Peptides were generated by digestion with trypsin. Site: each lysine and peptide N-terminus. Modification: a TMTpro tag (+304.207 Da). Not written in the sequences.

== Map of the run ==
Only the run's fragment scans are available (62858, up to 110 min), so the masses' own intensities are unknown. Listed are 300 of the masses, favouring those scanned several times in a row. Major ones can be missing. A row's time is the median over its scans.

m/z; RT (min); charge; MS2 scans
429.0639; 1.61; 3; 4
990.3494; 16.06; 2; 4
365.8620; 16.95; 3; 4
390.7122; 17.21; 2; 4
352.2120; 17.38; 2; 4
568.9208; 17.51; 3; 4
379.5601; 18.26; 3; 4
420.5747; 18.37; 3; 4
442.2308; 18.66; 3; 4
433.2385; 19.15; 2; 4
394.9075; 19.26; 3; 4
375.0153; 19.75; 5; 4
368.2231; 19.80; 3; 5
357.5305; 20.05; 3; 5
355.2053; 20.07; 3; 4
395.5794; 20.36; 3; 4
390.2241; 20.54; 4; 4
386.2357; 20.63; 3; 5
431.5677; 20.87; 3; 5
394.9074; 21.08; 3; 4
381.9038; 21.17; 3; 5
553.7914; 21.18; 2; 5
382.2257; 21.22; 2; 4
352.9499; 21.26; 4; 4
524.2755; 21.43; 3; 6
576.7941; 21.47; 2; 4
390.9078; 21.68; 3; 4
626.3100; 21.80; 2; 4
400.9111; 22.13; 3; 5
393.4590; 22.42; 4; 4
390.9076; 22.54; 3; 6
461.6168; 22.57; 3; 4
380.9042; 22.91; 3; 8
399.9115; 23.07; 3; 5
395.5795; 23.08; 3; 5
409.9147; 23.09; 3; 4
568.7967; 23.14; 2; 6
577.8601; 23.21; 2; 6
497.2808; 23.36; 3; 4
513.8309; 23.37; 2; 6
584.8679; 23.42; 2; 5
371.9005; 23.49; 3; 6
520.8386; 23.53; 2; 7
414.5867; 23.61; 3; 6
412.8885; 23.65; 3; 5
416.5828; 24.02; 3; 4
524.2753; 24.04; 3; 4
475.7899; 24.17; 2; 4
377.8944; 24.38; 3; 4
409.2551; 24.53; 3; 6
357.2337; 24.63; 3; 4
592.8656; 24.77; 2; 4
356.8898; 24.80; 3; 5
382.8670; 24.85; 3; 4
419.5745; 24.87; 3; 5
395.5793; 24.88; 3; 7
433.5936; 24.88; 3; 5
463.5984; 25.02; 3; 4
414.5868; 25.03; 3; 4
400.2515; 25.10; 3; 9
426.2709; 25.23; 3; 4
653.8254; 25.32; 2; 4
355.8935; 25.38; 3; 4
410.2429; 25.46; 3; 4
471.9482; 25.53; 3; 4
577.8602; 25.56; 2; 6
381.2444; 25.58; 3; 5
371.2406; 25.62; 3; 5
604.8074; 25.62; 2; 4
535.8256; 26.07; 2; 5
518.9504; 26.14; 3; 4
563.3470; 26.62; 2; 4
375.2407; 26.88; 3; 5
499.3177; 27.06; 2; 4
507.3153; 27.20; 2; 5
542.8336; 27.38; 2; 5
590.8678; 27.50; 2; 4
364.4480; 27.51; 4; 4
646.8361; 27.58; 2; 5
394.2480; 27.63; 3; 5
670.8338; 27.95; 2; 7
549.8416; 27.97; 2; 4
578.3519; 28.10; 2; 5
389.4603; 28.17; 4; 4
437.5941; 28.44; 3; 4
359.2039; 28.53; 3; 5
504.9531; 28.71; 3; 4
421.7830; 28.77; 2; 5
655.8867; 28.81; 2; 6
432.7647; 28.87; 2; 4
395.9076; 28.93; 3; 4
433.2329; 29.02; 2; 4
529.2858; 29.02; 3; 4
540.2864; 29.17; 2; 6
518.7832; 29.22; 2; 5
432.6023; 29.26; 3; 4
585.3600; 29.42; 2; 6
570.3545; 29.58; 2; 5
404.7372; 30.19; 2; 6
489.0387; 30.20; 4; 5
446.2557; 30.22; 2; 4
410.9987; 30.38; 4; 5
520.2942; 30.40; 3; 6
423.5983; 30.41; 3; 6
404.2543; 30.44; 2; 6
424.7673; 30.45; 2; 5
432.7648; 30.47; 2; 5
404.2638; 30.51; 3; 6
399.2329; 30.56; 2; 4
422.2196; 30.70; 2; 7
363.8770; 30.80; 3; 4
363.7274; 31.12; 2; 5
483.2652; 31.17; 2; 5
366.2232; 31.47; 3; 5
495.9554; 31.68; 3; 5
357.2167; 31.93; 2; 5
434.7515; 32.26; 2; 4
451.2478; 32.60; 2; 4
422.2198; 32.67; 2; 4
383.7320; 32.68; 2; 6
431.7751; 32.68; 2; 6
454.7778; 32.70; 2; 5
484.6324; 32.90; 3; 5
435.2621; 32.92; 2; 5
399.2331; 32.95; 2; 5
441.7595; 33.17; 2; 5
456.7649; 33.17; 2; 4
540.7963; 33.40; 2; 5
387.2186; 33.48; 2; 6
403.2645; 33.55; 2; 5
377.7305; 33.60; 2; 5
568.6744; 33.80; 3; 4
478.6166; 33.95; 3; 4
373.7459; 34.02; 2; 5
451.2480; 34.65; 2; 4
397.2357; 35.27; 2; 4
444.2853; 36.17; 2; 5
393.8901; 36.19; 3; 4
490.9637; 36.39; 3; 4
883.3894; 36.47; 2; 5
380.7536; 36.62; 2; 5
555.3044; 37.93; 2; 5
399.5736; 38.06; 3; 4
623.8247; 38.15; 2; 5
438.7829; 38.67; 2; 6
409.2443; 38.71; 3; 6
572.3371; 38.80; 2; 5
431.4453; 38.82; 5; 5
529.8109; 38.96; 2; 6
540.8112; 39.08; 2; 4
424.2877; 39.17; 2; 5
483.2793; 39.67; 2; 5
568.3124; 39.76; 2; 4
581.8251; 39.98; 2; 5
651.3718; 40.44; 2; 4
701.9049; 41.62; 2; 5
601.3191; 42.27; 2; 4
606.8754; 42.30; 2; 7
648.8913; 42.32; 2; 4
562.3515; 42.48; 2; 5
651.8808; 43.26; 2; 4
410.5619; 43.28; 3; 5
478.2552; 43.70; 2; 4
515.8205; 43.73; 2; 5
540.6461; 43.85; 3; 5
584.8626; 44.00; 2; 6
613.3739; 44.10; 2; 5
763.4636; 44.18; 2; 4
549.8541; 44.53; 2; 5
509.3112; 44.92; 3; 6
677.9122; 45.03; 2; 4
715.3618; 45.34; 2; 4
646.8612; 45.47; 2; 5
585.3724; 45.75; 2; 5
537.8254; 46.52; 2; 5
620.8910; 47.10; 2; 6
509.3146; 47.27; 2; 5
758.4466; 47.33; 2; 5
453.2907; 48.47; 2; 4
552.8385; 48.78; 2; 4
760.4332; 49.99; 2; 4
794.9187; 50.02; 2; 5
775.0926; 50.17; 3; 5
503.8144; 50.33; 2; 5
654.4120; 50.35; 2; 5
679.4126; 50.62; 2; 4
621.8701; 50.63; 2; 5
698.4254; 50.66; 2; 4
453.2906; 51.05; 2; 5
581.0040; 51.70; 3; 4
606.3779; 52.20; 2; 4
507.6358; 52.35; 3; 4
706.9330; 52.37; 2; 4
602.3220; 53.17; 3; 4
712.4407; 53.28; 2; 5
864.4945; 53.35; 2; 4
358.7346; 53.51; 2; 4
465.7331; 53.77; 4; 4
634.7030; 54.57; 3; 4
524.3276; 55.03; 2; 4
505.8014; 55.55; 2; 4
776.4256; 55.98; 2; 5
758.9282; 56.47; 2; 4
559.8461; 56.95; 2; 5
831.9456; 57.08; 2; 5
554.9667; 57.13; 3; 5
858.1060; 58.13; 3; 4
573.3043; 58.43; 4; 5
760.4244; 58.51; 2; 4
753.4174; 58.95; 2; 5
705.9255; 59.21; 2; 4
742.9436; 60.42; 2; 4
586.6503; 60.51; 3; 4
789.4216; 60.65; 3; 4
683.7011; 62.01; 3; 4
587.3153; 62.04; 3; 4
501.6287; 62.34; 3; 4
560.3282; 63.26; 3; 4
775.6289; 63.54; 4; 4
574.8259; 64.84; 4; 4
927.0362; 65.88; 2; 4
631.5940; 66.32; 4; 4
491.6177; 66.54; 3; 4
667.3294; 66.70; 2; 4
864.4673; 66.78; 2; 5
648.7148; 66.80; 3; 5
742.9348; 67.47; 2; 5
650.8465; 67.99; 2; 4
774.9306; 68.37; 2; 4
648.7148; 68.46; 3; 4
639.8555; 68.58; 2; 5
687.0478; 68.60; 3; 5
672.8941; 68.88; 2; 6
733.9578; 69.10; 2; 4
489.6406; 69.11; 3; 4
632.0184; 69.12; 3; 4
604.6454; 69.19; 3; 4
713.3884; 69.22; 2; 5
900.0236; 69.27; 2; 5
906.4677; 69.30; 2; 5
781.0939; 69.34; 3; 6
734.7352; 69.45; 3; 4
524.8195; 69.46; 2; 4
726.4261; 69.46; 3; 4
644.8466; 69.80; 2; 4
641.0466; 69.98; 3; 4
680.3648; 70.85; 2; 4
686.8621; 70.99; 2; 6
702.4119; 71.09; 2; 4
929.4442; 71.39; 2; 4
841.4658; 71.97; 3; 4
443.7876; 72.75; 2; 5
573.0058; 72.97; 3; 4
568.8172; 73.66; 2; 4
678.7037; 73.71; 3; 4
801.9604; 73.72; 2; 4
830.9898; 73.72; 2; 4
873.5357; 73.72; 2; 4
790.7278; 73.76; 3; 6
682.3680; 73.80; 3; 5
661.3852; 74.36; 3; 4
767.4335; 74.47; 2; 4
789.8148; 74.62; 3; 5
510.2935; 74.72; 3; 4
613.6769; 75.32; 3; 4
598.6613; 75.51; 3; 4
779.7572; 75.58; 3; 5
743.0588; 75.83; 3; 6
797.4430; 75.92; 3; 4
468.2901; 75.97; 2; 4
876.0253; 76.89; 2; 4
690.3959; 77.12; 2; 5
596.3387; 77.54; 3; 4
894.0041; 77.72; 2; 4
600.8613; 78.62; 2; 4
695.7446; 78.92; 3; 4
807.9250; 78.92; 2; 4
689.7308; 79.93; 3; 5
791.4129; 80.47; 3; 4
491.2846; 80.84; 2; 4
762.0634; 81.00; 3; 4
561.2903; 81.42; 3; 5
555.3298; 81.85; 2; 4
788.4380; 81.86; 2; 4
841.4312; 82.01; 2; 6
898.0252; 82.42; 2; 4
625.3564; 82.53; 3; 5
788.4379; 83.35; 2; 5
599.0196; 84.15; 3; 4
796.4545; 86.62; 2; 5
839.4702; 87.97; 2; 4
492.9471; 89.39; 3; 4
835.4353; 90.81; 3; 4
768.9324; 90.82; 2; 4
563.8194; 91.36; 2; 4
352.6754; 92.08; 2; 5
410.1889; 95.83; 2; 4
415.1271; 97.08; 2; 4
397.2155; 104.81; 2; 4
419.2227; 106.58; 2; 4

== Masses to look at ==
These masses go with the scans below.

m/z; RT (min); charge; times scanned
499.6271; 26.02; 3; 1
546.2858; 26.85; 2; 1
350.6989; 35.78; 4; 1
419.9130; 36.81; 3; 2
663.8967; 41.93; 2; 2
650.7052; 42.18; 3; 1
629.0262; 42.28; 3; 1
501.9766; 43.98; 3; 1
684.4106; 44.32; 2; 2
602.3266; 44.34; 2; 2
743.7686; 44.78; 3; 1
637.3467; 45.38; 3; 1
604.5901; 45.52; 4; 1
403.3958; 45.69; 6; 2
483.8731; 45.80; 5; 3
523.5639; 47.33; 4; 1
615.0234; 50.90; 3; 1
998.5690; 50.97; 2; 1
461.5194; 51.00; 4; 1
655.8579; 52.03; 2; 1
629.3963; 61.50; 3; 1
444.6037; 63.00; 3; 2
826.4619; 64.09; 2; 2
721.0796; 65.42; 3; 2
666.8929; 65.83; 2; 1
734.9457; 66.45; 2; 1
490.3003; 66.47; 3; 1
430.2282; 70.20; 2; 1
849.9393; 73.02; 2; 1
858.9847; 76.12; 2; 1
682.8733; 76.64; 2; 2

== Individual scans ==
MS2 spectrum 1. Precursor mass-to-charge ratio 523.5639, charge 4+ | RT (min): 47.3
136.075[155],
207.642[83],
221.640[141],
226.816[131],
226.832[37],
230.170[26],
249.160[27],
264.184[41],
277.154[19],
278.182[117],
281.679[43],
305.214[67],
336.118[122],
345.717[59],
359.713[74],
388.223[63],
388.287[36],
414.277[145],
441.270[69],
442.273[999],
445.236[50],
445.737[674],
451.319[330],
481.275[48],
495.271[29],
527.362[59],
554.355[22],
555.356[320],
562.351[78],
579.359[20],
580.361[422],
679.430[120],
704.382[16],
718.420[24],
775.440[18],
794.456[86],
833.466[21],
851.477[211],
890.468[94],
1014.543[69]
Fragment ions:
y1 +K 451.319
b1 +H 442.273
b1++ 221.640
b2 +I 555.356
b2++ 278.182
b3 +Y 718.420
b3++ 359.713
b4 +G 775.440
b4++ 388.223
b5 +D 890.468
b5++ 445.737
b6++ +V 495.271
a1 414.277
a2 527.362
internal IY-CO 249.160
internal IY 277.154
internal YGD 336.118
internal EK 562.351
immonium Y 136.075
tag ion 305.214
Best candidate: HIYGDVEKSK with an M+3 precursor (almost certain)

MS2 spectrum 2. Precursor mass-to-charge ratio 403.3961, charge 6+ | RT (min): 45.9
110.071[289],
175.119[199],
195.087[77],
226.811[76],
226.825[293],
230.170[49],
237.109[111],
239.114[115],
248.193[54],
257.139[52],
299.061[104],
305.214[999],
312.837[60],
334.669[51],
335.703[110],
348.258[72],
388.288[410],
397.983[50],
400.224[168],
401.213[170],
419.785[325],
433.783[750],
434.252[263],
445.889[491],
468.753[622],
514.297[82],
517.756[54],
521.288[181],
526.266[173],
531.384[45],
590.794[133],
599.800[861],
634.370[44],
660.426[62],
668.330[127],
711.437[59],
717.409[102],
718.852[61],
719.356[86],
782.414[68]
Fragment ions:
y1 +R 175.119
y3 +PE 401.213
y4 +I 514.297
y5++ +R 335.703
y6++ +E 400.224
y7++ +H 468.753
y7+++ 312.837
y8++ +D 526.266
y9++ +F 599.800
y10++ +H 668.330
y10+++ 445.889
y11++ +T 718.852
b1 +E 434.252
b2++ +K 433.783
y6-NH3 782.414
y8-NH3++ 517.756
y9-H2O++ 590.794
internal TH 239.114
immonium H 110.071
tag ion 305.214
y11++ isotope 719.356
Best candidate: EKITHFDHERIPER (almost certain)

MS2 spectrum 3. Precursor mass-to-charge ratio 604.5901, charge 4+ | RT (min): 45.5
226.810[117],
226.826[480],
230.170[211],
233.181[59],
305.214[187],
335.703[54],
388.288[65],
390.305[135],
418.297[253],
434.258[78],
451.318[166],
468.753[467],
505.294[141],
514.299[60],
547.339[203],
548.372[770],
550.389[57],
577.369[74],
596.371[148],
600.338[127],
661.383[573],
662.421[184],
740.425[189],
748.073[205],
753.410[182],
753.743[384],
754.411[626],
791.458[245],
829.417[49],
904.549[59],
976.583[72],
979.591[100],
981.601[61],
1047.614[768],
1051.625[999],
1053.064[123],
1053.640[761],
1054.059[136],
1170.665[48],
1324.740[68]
The same neutral mass as scan 2, in a different charge state and at about the same time. The peaks in common include that scan's b1, y4, y5++ and y7++.
Fragment ions:
y4 514.299
y5++ +R 335.703
y7++ +HE 468.753
b1 +E 434.258
b7++ 740.425
parent-NH3++++ 600.338
tag ion 305.214
Best candidate: EKITHFDHERIPER (highly likely)

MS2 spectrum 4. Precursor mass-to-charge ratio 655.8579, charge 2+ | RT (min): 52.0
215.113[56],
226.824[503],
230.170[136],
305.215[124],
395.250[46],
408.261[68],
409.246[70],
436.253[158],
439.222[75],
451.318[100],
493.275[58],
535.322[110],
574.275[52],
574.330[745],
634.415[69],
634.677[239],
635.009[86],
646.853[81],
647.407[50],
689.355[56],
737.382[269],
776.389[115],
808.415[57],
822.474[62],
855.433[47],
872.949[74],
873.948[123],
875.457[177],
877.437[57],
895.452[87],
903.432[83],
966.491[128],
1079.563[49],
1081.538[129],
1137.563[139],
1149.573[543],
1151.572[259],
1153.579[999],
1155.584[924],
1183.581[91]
Fragment ions:
y6 574.330
y7 +N(+0.98) 689.355
y8 +S 776.389
y9 +V 875.457
b1 +M 436.253
b2 +V 535.322
b4 +SN(+0.98) 737.382
b5 +A 808.415
b6 +S 895.452
b7 +A 966.491
b8 +L 1079.563
y2-NH3 215.113
b6-H2O 877.437
a1 408.261
parent-H2O++ 646.853
tag ion 305.215
Best candidate: MVSN(+0.98)ASALGR (almost certain)

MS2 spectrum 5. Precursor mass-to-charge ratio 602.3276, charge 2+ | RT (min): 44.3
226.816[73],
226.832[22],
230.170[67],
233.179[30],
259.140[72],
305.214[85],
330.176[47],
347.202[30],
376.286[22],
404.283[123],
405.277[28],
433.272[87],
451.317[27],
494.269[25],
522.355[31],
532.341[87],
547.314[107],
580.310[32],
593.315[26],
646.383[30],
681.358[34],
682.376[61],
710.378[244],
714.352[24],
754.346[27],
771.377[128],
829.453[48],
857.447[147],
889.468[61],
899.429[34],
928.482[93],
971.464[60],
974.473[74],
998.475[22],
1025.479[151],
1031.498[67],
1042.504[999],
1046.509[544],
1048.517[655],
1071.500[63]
Fragment ions:
y3 +ATR 347.202
y4 +F 494.269
y6 +GY 714.352
y7 +G 771.377
b1 +Q 433.272
b3 +GG 547.314
b4 +Y 710.378
b5 +F 857.447
b6 +A 928.482
y2-NH3 259.140
y3-NH3 330.176
y7-NH3 754.346
a1 405.277
a5 829.453
parent-H2O++ 593.315
tag ion 305.214
Best candidate: QGGYFATR (almost certain)

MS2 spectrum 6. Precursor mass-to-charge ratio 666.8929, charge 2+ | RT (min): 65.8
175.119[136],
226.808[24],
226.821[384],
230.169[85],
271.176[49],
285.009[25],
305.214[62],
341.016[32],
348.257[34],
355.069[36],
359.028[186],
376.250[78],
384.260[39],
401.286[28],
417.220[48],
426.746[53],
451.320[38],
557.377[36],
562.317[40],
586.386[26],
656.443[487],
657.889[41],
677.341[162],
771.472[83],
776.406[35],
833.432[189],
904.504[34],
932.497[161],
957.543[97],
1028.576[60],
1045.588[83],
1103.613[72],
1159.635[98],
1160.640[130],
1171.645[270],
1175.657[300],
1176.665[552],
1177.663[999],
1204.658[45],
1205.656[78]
Fragment ions:
y1 +R 175.119
y3 +LL 401.286
y5 +GV 557.377
y6 +V 656.443
y7 +N(+0.98) 771.472
y9 +GE 957.543
b1 +A 376.250
b3 +GE 562.317
b4 +N(+0.98) 677.341
b5 +V 776.406
b6 +G 833.432
b7 +V 932.497
b8 +L 1045.588
y2-NH3 271.176
y3-NH3 384.260
a1 348.257
a7 904.504
parent-H2O++ 657.889
tag ion 305.214
Best candidate: AGEN(+0.98)VGVLLR (almost certain)

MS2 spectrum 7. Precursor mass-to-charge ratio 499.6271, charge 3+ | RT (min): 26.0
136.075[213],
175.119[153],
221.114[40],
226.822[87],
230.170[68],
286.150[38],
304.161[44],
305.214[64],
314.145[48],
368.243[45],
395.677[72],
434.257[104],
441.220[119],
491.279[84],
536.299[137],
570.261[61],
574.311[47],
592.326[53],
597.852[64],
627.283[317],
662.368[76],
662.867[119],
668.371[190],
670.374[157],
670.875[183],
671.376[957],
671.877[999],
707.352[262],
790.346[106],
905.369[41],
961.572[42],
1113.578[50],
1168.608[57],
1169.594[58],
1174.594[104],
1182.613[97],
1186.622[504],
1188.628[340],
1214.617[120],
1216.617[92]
Fragment ions:
y1 +R 175.119
y3++ +KQ 368.243
y5 +PE 961.572
b3 +SGS 536.299
b6++ +PEK 597.852
y2-NH3 286.150
tag ion 305.214
Best candidate: SGSPEKQR (highly likely)
Likely interfering peptide: EGTDYGEHER, charge 3, m/z 499.57; its peaks: y2 304.161, y3 441.220, b2 491.279, y4 570.261, b3 592.326, y5 627.283, b4 707.352, y6 790.346, y7 905.369

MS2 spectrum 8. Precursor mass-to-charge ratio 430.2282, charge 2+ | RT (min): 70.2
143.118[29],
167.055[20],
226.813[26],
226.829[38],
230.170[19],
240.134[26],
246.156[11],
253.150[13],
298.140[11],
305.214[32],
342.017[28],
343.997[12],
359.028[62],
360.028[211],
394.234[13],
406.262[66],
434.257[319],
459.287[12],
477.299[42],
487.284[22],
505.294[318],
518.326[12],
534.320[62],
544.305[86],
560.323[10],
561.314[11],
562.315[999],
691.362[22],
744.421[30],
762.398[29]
Fragment ions: none made
Best candidate: not identified

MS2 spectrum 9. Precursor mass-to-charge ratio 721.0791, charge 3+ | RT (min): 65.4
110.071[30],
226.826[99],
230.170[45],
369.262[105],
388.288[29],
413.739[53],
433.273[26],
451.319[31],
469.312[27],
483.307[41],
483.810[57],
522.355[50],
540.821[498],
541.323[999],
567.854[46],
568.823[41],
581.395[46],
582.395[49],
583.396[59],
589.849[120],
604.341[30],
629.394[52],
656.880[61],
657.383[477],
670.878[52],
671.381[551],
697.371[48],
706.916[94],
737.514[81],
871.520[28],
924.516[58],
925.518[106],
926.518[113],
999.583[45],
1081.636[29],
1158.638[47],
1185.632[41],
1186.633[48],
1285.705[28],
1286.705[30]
Fragment ions:
y1 +K 451.319
y2 +A 522.355
b2 +GA 433.273
b4 +PV 629.394
b6 +IE 871.520
b7 +Q 999.583
b8++ +H 568.823
b9++ +A 604.341
b11++ +AD 697.371
immonium H 110.071
Best candidate: GAPVIEQHAADFVAK (highly likely)

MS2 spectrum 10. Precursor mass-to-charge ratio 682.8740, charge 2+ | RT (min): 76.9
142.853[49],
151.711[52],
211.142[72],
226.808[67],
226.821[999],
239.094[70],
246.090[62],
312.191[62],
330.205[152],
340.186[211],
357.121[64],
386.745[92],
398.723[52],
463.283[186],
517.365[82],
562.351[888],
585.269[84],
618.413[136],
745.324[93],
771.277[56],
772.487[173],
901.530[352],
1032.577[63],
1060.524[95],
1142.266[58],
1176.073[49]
Fragment ions:
b2 +SA 463.283
b3 +V 562.351
b5 +PL 772.487
b6 +E 901.530
b7 +M 1032.577
internal PLE 340.186
internal PLEMN 585.269
Best candidate: SAVPLEMNLS (almost certain)

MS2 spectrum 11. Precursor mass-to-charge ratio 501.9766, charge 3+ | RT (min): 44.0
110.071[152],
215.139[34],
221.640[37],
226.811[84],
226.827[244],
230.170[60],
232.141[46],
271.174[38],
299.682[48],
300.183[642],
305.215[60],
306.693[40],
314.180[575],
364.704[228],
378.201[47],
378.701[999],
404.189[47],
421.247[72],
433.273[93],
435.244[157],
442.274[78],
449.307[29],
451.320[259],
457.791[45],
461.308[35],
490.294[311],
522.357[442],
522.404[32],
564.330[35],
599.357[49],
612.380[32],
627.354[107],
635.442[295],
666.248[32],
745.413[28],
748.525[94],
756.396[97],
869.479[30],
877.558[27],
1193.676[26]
Fragment ions:
y1 +K 451.320
y2 +A 522.357
y3 +I 635.442
y4 +I 748.525
b1 +Q 433.273
b2 +G 490.294
b3 +H 627.354
b3++ 314.180
b4 +E 756.396
b4++ 378.701
b5 +I 869.479
b5++ 435.244
a3 599.357
immonium H 110.071
tag ion 305.215
Best candidate: QGHEIIAK (almost certain)

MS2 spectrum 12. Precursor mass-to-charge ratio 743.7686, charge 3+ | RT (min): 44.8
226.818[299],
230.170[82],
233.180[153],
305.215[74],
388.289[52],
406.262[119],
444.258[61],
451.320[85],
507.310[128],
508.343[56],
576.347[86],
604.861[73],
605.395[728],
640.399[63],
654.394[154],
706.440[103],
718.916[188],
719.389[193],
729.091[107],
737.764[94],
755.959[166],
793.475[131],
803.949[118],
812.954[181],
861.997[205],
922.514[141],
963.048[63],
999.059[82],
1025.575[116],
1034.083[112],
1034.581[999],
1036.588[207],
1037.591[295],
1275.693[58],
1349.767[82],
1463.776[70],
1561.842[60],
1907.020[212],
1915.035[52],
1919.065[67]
Fragment ions:
y1 +K 451.320
y2 +G 508.343
y3 +P 605.395
y4 +T 706.440
y5 +S 793.475
y6 +E 922.514
y9++ +KGV 755.959
y11++ +PD 861.997
b1 +T 406.262
b2 +T 507.310
b4 +PD 719.389
b5++ +K 576.347
b6++ +G 604.861
b7++ +V 654.394
b8++ +E 718.916
b10++ +ST 812.954
b10-H2O++ 803.949
parent-H2O+++ 737.764
tag ion 305.215
Best candidate: TTPDKGVESTPGK (almost certain)

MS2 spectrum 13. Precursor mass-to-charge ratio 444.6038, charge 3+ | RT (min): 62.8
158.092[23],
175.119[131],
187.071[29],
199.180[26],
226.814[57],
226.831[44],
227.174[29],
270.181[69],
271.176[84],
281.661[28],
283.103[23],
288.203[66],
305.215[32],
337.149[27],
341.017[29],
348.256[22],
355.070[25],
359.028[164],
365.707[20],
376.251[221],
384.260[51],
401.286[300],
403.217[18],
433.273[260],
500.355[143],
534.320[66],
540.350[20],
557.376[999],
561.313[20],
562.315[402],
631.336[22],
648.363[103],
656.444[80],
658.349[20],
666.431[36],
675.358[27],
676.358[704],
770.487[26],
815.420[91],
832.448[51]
Compared with scan 6, this peptide measures about 0.98 Da lighter. Shared peaks include that scan's b1, b3, y1, y3, y5 and y6. Shifted by that mass: scan 6's b4 to 676.358, b6 to 832.448, y7 to 770.487.
Fragment ions:
y1 +R 175.119
y2 +L 288.203
y3 +L 401.286
y4 +V 500.355
y5 +G 557.376
y6 +V 656.444
y7 +N 770.487
b1 +A 376.251
b2 +G 433.273
b3 +E 562.315
b4 +N 676.358
b6 +VG 832.448
y1-NH3 158.092
y2-NH3 271.176
y3-NH3 384.260
y5-NH3 540.350
b4-H2O 658.349
b6-NH3 815.420
a1 348.256
a3 534.320
a4 648.363
internal GE 187.071
internal LL-CO 199.180
internal LL 227.174
internal GVL 270.181
tag ion 305.215
Best candidate: AGENVGVLLR (almost certain)

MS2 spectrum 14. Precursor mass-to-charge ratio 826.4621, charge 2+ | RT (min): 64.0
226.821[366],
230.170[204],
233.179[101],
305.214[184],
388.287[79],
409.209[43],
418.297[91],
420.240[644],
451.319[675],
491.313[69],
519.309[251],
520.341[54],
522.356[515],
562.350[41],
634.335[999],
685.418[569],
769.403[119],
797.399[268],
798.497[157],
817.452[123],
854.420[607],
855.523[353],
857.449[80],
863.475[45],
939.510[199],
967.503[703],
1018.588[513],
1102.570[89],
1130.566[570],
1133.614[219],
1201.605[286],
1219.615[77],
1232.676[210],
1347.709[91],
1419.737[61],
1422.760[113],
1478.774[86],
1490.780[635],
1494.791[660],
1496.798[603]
Fragment ions:
y1 +K 451.319
y2 +A 522.356
y3 +Y 685.418
y4 +L 798.497
y5 +G 855.523
y6 +Y 1018.588
y7 +D 1133.614
y8 +V 1232.676
b1 +D 420.240
b2 +V 519.309
b3 +D 634.335
b4 +Y 797.399
b5 +G 854.420
b6 +L 967.503
b7 +Y 1130.566
b8 +A 1201.605
a2 491.313
a4 769.403
a6 939.510
a7 1102.570
parent-H2O++ 817.452
tag ion 305.214
Best candidate: DVDYGLYAK (almost certain)

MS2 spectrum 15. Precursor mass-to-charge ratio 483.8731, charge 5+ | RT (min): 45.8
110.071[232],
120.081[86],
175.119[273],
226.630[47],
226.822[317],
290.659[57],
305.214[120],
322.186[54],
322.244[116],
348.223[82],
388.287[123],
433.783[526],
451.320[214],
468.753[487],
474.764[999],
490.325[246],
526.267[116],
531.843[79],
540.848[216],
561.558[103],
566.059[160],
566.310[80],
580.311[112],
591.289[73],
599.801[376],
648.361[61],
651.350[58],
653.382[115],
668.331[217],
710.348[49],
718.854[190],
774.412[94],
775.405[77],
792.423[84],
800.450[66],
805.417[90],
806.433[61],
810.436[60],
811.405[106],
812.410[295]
The same neutral mass as scan 2, at another charge and at about the same time. Shared peaks include scan 2's b2++, y1, y7++, y8++, y9++, y10++ and y11++.
Fragment ions:
y1 +R 175.119
y7++ 468.753
y8++ +D 526.267
y9++ +F 599.801
y10++ +H 668.331
y11++ +T 718.854
b2++ +EK 433.783
b3++ +I 490.325
b4++ +T 540.848
y9-NH3++ 591.289
y11-NH3++ 710.348
b4-H2O++ 531.843
immonium H 110.071
immonium F 120.081
tag ion 305.214
Best candidate: EKITHFDHERIPER (almost certain)

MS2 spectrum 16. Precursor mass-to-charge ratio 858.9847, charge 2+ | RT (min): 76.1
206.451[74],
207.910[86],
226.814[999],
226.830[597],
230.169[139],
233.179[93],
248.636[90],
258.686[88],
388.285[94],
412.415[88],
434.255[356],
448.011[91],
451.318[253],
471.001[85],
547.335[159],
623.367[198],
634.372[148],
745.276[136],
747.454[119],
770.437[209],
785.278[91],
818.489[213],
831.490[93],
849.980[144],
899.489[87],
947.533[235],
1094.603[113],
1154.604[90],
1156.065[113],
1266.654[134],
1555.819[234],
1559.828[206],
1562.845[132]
Fragment ions:
y1 +K 451.318
y3 +GD 623.367
y4 +F 770.437
b1 +E 434.255
b2 +I 547.335
b3 +S 634.372
b4 +L 747.454
b5 +A 818.489
b6 +E 947.533
b7 +F 1094.603
b9 +GD 1266.654
parent-H2O++ 849.980
Best candidate: EISLAEFGDK (almost certain)

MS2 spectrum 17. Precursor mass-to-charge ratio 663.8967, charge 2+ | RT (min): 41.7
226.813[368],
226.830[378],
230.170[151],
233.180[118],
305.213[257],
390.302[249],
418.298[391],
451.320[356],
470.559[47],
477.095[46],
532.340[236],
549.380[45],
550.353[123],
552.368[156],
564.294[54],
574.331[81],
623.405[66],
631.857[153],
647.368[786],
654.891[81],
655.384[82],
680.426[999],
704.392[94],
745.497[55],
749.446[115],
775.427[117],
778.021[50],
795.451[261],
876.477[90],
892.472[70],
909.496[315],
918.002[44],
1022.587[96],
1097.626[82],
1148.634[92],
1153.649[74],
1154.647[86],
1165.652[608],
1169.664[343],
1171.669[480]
Fragment ions:
y1 +K 451.320
y2 +T 552.368
y3 +A 623.405
y4 +G 680.426
y5 +N(+0.98) 795.451
y6 +N 909.496
b1 +I 418.298
b2 +N 532.340
b3 +N(+0.98) 647.368
b4 +G 704.392
b5 +A 775.427
b6 +T 876.477
y6-NH3 892.472
a1 390.302
parent-H2O++ 654.891
parent-NH3++ 655.384
tag ion 305.213
Best candidate: INN(+0.98)GATK (about even); LNN(+0.98)GATK (about even)

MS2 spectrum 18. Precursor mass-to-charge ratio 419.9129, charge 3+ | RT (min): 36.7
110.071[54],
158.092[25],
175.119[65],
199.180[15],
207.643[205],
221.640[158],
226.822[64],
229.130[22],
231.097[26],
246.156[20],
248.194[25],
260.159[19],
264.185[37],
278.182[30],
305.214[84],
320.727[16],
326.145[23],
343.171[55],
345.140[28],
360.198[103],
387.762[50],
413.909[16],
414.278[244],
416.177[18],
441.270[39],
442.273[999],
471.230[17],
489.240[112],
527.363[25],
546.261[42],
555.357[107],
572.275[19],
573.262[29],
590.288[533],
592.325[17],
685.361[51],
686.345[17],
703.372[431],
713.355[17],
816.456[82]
Fragment ions:
y1 +R 175.119
y2 +A 246.156
y3 +N 360.198
y4 +E 489.240
y5 +T 590.288
y6 +L 703.372
y7 +I 816.456
b1 +H 442.273
b1++ 221.640
b2 +I 555.357
b2++ 278.182
y1-NH3 158.092
y2-NH3 229.130
y3-NH3 343.171
y4-H2O 471.230
y5-H2O 572.275
y5-NH3 573.262
y6-H2O 685.361
y6-NH3 686.345
a1 414.278
a2 527.363
parent-H2O+++ 413.909
internal TE 231.097
internal TEN 345.140
internal TENA 416.177
immonium H 110.071
tag ion 305.214
Best candidate: HILTENAR (almost certain)

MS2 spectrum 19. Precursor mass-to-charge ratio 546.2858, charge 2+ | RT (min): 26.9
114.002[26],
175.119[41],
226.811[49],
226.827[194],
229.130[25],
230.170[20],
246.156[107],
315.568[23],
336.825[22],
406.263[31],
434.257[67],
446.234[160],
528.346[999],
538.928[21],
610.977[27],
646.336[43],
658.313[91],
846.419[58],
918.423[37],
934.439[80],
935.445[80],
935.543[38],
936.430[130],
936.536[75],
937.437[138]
Fragment ions:
y1 +R 175.119
y2 +A 246.156
y4 +AE 446.234
y6 +PD 658.313
b1 +E 434.257
b3 +PD 646.336
b5 +AE 846.419
y2-NH3 229.130
a1 406.263
Best candidate: EPDAEAR (about even)

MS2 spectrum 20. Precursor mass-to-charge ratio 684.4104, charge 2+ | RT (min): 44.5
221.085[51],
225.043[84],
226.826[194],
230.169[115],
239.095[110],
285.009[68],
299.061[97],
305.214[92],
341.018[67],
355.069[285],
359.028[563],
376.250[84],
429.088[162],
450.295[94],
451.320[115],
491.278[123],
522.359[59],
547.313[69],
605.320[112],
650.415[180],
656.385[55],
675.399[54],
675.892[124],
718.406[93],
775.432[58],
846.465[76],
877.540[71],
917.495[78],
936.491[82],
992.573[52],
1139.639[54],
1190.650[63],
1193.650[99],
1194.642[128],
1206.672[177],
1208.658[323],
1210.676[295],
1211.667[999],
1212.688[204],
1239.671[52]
Fragment ions:
y1 +K 451.320
y2 +A 522.359
y4 +GA 650.415
y6 +NI 877.540
y7 +D 992.573
b1 +A 376.250
b2 +D 491.278
b3 +N 605.320
b4 +I 718.406
b5 +G 775.432
b6 +A 846.465
b7 +A 917.495
parent-H2O++ 675.399
parent-NH3++ 675.892
tag ion 305.214
Best candidate: ADNIGAAK (almost certain)

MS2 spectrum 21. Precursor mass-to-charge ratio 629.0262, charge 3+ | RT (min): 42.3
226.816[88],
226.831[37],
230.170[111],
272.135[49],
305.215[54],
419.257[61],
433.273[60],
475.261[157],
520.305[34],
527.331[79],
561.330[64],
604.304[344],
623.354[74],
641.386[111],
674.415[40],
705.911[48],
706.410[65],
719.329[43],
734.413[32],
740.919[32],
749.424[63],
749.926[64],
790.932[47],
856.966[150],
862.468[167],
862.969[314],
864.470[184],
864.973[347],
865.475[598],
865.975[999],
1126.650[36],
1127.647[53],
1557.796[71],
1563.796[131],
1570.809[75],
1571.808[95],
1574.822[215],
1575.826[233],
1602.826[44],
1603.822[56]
Fragment ions:
y4 475.261
y5 +E 604.304
y6 +D 719.329
b1 +N 419.257
b2 +T 520.305
b4++ +TK 527.331
b6++ +LD 641.386
b7++ +E 705.911
b8++ +S 749.424
y2-NH3 272.135
parent-NH3+++ 623.354
tag ion 305.215
b7++ isotope 706.410
b8++ isotope 749.926
Best candidate: NTTKLDESVNR (almost certain)

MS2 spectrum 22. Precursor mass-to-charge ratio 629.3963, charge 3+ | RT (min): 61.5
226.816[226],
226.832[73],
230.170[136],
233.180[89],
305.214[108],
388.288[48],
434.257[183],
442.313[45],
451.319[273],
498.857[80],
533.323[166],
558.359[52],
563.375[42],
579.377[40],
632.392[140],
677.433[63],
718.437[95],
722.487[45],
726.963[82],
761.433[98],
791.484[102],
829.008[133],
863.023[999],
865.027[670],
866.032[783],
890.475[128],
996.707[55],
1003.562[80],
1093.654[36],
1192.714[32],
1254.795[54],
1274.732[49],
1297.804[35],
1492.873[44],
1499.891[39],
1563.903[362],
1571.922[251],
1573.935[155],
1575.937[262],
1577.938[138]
Fragment ions:
y1 +K 451.319
y2++ +K 442.313
y3 +L 996.707
y3++ 498.857
y4++ +E 563.375
y5 +E 1254.795
y6++ +V 677.433
y7++ +V 726.963
b1 +E 434.257
b2 +V 533.323
b3 +V 632.392
b4 +E 761.433
b5 +E 890.475
b6 +L 1003.562
b7++ +K 718.437
tag ion 305.214
Best candidate: EVVEELKK (almost certain)

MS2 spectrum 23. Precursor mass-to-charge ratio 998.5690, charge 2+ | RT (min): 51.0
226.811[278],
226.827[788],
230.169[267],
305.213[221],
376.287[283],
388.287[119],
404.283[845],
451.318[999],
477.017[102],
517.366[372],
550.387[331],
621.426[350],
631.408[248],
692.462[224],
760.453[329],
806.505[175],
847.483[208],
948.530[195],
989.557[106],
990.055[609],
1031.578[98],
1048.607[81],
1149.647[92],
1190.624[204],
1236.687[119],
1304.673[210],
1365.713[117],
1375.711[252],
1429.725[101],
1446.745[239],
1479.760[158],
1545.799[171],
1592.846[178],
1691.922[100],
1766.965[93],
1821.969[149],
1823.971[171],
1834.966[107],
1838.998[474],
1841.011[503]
Fragment ions:
y1 +K 451.318
y2 +V 550.387
y3 +A 621.426
y4 +A 692.462
y5 +N 806.505
y7 +NQ 1048.607
y8 +T 1149.647
y9 +S 1236.687
y10 +E 1365.713
y11 +N 1479.760
y12 +I 1592.846
b1 +V 404.283
b2 +I 517.366
b3 +N 631.408
b4 +E 760.453
b5 +S 847.483
b6 +T 948.530
b8 +NQ 1190.624
b9 +N 1304.673
b10 +A 1375.711
b11 +A 1446.745
b12 +V 1545.799
y7-NH3 1031.578
b11-NH3 1429.725
a1 376.287
parent-H2O++ 989.557
parent-NH3++ 990.055
tag ion 305.213
Best candidate: VINESTNQNAAVK (almost certain)

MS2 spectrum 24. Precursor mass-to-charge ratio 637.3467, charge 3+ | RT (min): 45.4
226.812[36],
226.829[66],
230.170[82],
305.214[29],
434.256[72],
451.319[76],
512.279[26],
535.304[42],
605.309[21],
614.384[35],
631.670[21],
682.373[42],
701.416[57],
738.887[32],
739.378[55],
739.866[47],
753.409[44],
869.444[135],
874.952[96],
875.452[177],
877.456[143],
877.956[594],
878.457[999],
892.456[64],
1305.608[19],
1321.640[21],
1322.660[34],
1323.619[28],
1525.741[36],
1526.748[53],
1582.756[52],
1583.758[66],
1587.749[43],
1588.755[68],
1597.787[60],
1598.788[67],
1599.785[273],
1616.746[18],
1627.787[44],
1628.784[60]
Fragment ions:
y1 +K 451.319
y2 +Y 614.384
y3 +S 701.416
y10++ 738.887
b1 +E 434.256
b2 +T 535.304
b3 +F 682.373
b4 +A 753.409
b6++ +NR 512.279
b8++ +GE 605.309
parent-NH3+++ 631.670
tag ion 305.214
Best candidate: ETFANRGESYK (highly likely)

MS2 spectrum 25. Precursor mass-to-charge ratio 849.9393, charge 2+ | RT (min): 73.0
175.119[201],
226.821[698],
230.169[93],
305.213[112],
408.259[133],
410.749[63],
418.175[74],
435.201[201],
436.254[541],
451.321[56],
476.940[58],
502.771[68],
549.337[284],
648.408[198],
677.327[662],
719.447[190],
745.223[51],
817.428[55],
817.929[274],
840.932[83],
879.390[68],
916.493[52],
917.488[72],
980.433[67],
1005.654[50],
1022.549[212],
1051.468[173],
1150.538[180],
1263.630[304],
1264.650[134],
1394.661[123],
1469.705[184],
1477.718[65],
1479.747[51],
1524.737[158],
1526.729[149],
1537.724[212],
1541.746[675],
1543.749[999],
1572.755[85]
Fragment ions:
y1 +R 175.119
y3 +ME 435.201
y5 +LE 677.327
y7 +SD 879.390
y8 +T 980.433
y9 +A 1051.468
y10 +V 1150.538
y11 +L 1263.630
b1 +M 436.254
b2 +L 549.337
b3 +V 648.408
b4 +A 719.447
b7 +TSD 1022.549
y3-NH3 418.175
a1 408.259
parent-H2O++ 840.932
tag ion 305.213
Best candidate: MLVATSDLEMER (almost certain)

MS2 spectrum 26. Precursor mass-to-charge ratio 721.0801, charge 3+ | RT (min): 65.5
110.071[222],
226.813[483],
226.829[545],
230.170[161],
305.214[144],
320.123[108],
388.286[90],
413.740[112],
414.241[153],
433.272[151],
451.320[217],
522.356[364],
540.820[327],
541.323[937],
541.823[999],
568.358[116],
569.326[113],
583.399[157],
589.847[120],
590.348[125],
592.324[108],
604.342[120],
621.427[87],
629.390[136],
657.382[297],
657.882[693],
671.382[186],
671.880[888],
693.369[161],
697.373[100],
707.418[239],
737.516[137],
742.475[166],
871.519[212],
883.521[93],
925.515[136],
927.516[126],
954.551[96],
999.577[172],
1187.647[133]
Same precursor as scan 9 and at about the same time. The peaks in common include scan 9's b2, b4, b6, b7, b9++, b11++, y1 and y2.
Fragment ions:
y1 +K 451.320
y2 +A 522.356
y3 +V 621.427
y5 +DF 883.521
y6 +A 954.551
b2 +GA 433.272
b4 +PV 629.390
b5 +I 742.475
b6 +E 871.519
b7 +Q 999.577
b9++ +HA 604.342
b11++ +AD 697.373
immonium H 110.071
tag ion 305.214
Best candidate: GAPVIEQHAADFVAK (almost certain)

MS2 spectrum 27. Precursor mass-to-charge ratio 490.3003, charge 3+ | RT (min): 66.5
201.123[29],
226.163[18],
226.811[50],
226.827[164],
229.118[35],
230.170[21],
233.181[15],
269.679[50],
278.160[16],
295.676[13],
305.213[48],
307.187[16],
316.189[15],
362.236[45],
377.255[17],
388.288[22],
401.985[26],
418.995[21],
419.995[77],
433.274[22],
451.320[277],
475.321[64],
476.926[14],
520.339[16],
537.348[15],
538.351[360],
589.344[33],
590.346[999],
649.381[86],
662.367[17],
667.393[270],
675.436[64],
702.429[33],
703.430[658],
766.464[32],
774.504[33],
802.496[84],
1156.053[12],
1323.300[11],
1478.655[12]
Fragment ions:
y1 +K 451.320
y1++ 226.163
y2 +S 538.351
y2++ 269.679
y3 +E 667.393
y4 +V 766.464
b1 +G 362.236
b2 +L 475.321
b3 +D 590.346
b4 +L 703.430
b5 +V 802.496
y2-H2O 520.339
y3-H2O 649.381
a4 675.436
a5 774.504
internal LD-CO 201.123
internal LD 229.118
tag ion 305.213
Best candidate: GLDLVESK (almost certain)

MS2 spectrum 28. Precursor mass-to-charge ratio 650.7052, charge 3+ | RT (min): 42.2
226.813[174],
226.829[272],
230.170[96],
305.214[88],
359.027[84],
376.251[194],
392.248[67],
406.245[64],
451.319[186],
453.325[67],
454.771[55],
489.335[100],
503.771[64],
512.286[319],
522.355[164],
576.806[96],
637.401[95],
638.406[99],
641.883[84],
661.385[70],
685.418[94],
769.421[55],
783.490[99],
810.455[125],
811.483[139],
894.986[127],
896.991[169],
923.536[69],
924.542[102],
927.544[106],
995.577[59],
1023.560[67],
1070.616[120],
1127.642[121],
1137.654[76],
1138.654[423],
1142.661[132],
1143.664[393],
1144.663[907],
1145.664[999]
Fragment ions:
y1 +K 451.319
y2 +A 522.355
y3 +Y 685.418
y5 +EL 927.544
b4 811.483
b4++ 406.245
b5++ +P 454.771
b6 +N(+0.98) 1023.560
b6++ 512.286
b7++ +E 576.806
b6-NH3++ 503.771
a4 783.490
tag ion 305.214
Best candidate: RVNHPN(+0.98)ELYAK (almost certain)

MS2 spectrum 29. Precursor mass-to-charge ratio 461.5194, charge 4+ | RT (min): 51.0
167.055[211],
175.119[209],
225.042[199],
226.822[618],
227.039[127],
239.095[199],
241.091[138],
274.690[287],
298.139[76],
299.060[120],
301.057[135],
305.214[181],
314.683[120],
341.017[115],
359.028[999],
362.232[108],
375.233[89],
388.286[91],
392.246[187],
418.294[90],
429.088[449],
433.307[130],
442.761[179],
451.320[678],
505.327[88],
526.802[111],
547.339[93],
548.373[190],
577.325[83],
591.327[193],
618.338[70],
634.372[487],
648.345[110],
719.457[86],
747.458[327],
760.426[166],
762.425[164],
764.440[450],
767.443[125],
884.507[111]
Fragment ions:
y1 +K 451.320
y2 +P 548.373
y2++ 274.690
b1 +S 392.246
b2 +I 505.327
b3 +E 634.372
b4 +I 747.458
b5 +H 884.507
b5++ 442.761
b7++ +PA 526.802
b8++ +E 591.327
b9++ +N 648.345
y1-H2O 433.307
a4 719.457
internal PAE 298.139
tag ion 305.214
Best candidate: SIEIHPAENPK (almost certain)

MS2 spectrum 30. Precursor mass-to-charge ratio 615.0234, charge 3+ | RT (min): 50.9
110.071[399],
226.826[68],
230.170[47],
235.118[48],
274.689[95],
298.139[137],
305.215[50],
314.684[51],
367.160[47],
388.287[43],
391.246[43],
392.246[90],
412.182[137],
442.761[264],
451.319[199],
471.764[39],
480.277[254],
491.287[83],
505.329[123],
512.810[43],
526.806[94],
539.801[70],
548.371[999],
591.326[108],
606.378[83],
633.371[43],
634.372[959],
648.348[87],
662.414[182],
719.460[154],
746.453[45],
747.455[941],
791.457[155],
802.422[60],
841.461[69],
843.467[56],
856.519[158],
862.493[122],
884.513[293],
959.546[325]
The same neutral mass as scan 29, at another charge and at about the same time. The peaks in common include that scan's b5, b5++, b7++, b8++, b9++, y1, y2 and y2++.
Fragment ions:
y1 +K 451.319
y2 +P 548.371
y2++ 274.689
y3 +N 662.414
y4 +E 791.457
y5 +A 862.493
y6 +P 959.546
y6++ 480.277
b1 +S 392.246
b2 +I 505.329
b3 +E 634.372
b4 +I 747.455
b5 +H 884.513
b5++ 442.761
b6++ +P 491.287
b7++ +A 526.806
b8++ +E 591.326
b9++ +N 648.348
y6-NH3++ 471.764
y7-H2O++ 539.801
a3 606.378
a4 719.460
a5 856.519
internal HP 235.118
internal PAE 298.139
internal PAEN 412.182
immonium H 110.071
tag ion 305.215
Best candidate: SIEIHPAENPK (almost certain)

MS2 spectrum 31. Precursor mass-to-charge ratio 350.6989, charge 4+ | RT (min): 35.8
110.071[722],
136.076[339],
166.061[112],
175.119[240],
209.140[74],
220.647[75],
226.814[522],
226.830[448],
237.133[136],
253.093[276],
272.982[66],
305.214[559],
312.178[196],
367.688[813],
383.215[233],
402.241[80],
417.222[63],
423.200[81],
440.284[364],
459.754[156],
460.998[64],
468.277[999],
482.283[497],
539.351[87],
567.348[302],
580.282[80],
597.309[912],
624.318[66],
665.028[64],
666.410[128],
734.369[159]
Fragment ions:
y1 +R 175.119
y2 +H 312.178
y3 +A 383.215
y4 +V 482.283
y5 +N(+0.98) 597.309
y6 +H 734.369
y6++ 367.688
y7++ +V 417.222
b1 +Y 468.277
b2 +V 567.348
b3 +V 666.410
b4++ +H 402.241
b5++ +N(+0.98) 459.754
y5-NH3 580.282
a1 440.284
a2 539.351
internal VH-CO 209.140
internal VH 237.133
internal HN(+0.98) 253.093
internal HN(+0.98)VA 423.200
immonium H 110.071
immonium Y 136.076
tag ion 305.214
Best candidate: YVVHN(+0.98)VAHR (almost certain)

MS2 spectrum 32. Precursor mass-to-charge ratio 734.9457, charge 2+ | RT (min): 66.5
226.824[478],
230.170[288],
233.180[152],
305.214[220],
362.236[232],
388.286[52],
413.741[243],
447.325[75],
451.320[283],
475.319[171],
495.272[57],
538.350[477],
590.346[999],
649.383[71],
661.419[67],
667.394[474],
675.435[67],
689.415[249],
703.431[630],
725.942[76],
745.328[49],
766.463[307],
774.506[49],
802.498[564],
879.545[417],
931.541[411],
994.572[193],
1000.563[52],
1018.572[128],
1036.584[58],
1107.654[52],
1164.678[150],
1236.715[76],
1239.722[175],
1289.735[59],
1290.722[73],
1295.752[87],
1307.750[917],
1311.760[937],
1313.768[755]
The same neutral mass as scan 27, at another charge and at about the same time. Recurring here: scan 27's b2, b3, b4, b5, y1, y2, y3 and y4.
Fragment ions:
y1 +K 451.320
y2 +S 538.350
y3 +E 667.394
y4 +V 766.463
y5 +L 879.545
y6 +D 994.572
y7 +L 1107.654
b1 +G 362.236
b2 +L 475.319
b3 +D 590.346
b4 +L 703.431
b5 +V 802.498
b6 +E 931.541
b7 +S 1018.572
y3-H2O 649.383
b7-H2O 1000.563
a2 447.325
a4 675.435
a5 774.506
parent-H2O++ 725.942
tag ion 305.214
Best candidate: GLDLVESK (almost certain)

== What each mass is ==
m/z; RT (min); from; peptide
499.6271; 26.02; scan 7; SGSPEKQR
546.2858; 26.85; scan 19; EPDAEAR (uncertain)
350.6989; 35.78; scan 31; YVVHN(+0.98)VAHR
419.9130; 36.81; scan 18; HILTENAR
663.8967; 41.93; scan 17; INN(+0.98)GATK (I or L uncertain)
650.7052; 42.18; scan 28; RVNHPN(+0.98)ELYAK
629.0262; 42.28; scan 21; NTTKLDESVNR
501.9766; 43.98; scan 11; QGHEIIAK
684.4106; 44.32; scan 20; ADNIGAAK
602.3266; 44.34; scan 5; QGGYFATR
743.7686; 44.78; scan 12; TTPDKGVESTPGK
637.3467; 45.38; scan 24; ETFANRGESYK
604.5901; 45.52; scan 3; EKITHFDHERIPER
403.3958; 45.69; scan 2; EKITHFDHERIPER
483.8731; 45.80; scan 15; EKITHFDHERIPER
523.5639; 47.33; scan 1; HIYGDVEKSK with an M+3 precursor
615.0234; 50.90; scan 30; SIEIHPAENPK
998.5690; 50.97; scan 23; VINESTNQNAAVK
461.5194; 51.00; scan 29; SIEIHPAENPK
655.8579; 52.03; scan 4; MVSN(+0.98)ASALGR
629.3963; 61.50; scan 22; EVVEELKK
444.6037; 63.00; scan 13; AGENVGVLLR
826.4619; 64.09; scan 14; DVDYGLYAK
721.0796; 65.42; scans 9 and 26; GAPVIEQHAADFVAK
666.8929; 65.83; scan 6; AGEN(+0.98)VGVLLR
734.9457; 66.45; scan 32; GLDLVESK
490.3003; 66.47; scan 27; GLDLVESK
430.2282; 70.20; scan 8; unknown
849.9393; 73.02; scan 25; MLVATSDLEMER
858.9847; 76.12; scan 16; EISLAEFGDK
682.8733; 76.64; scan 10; SAVPLEMNLS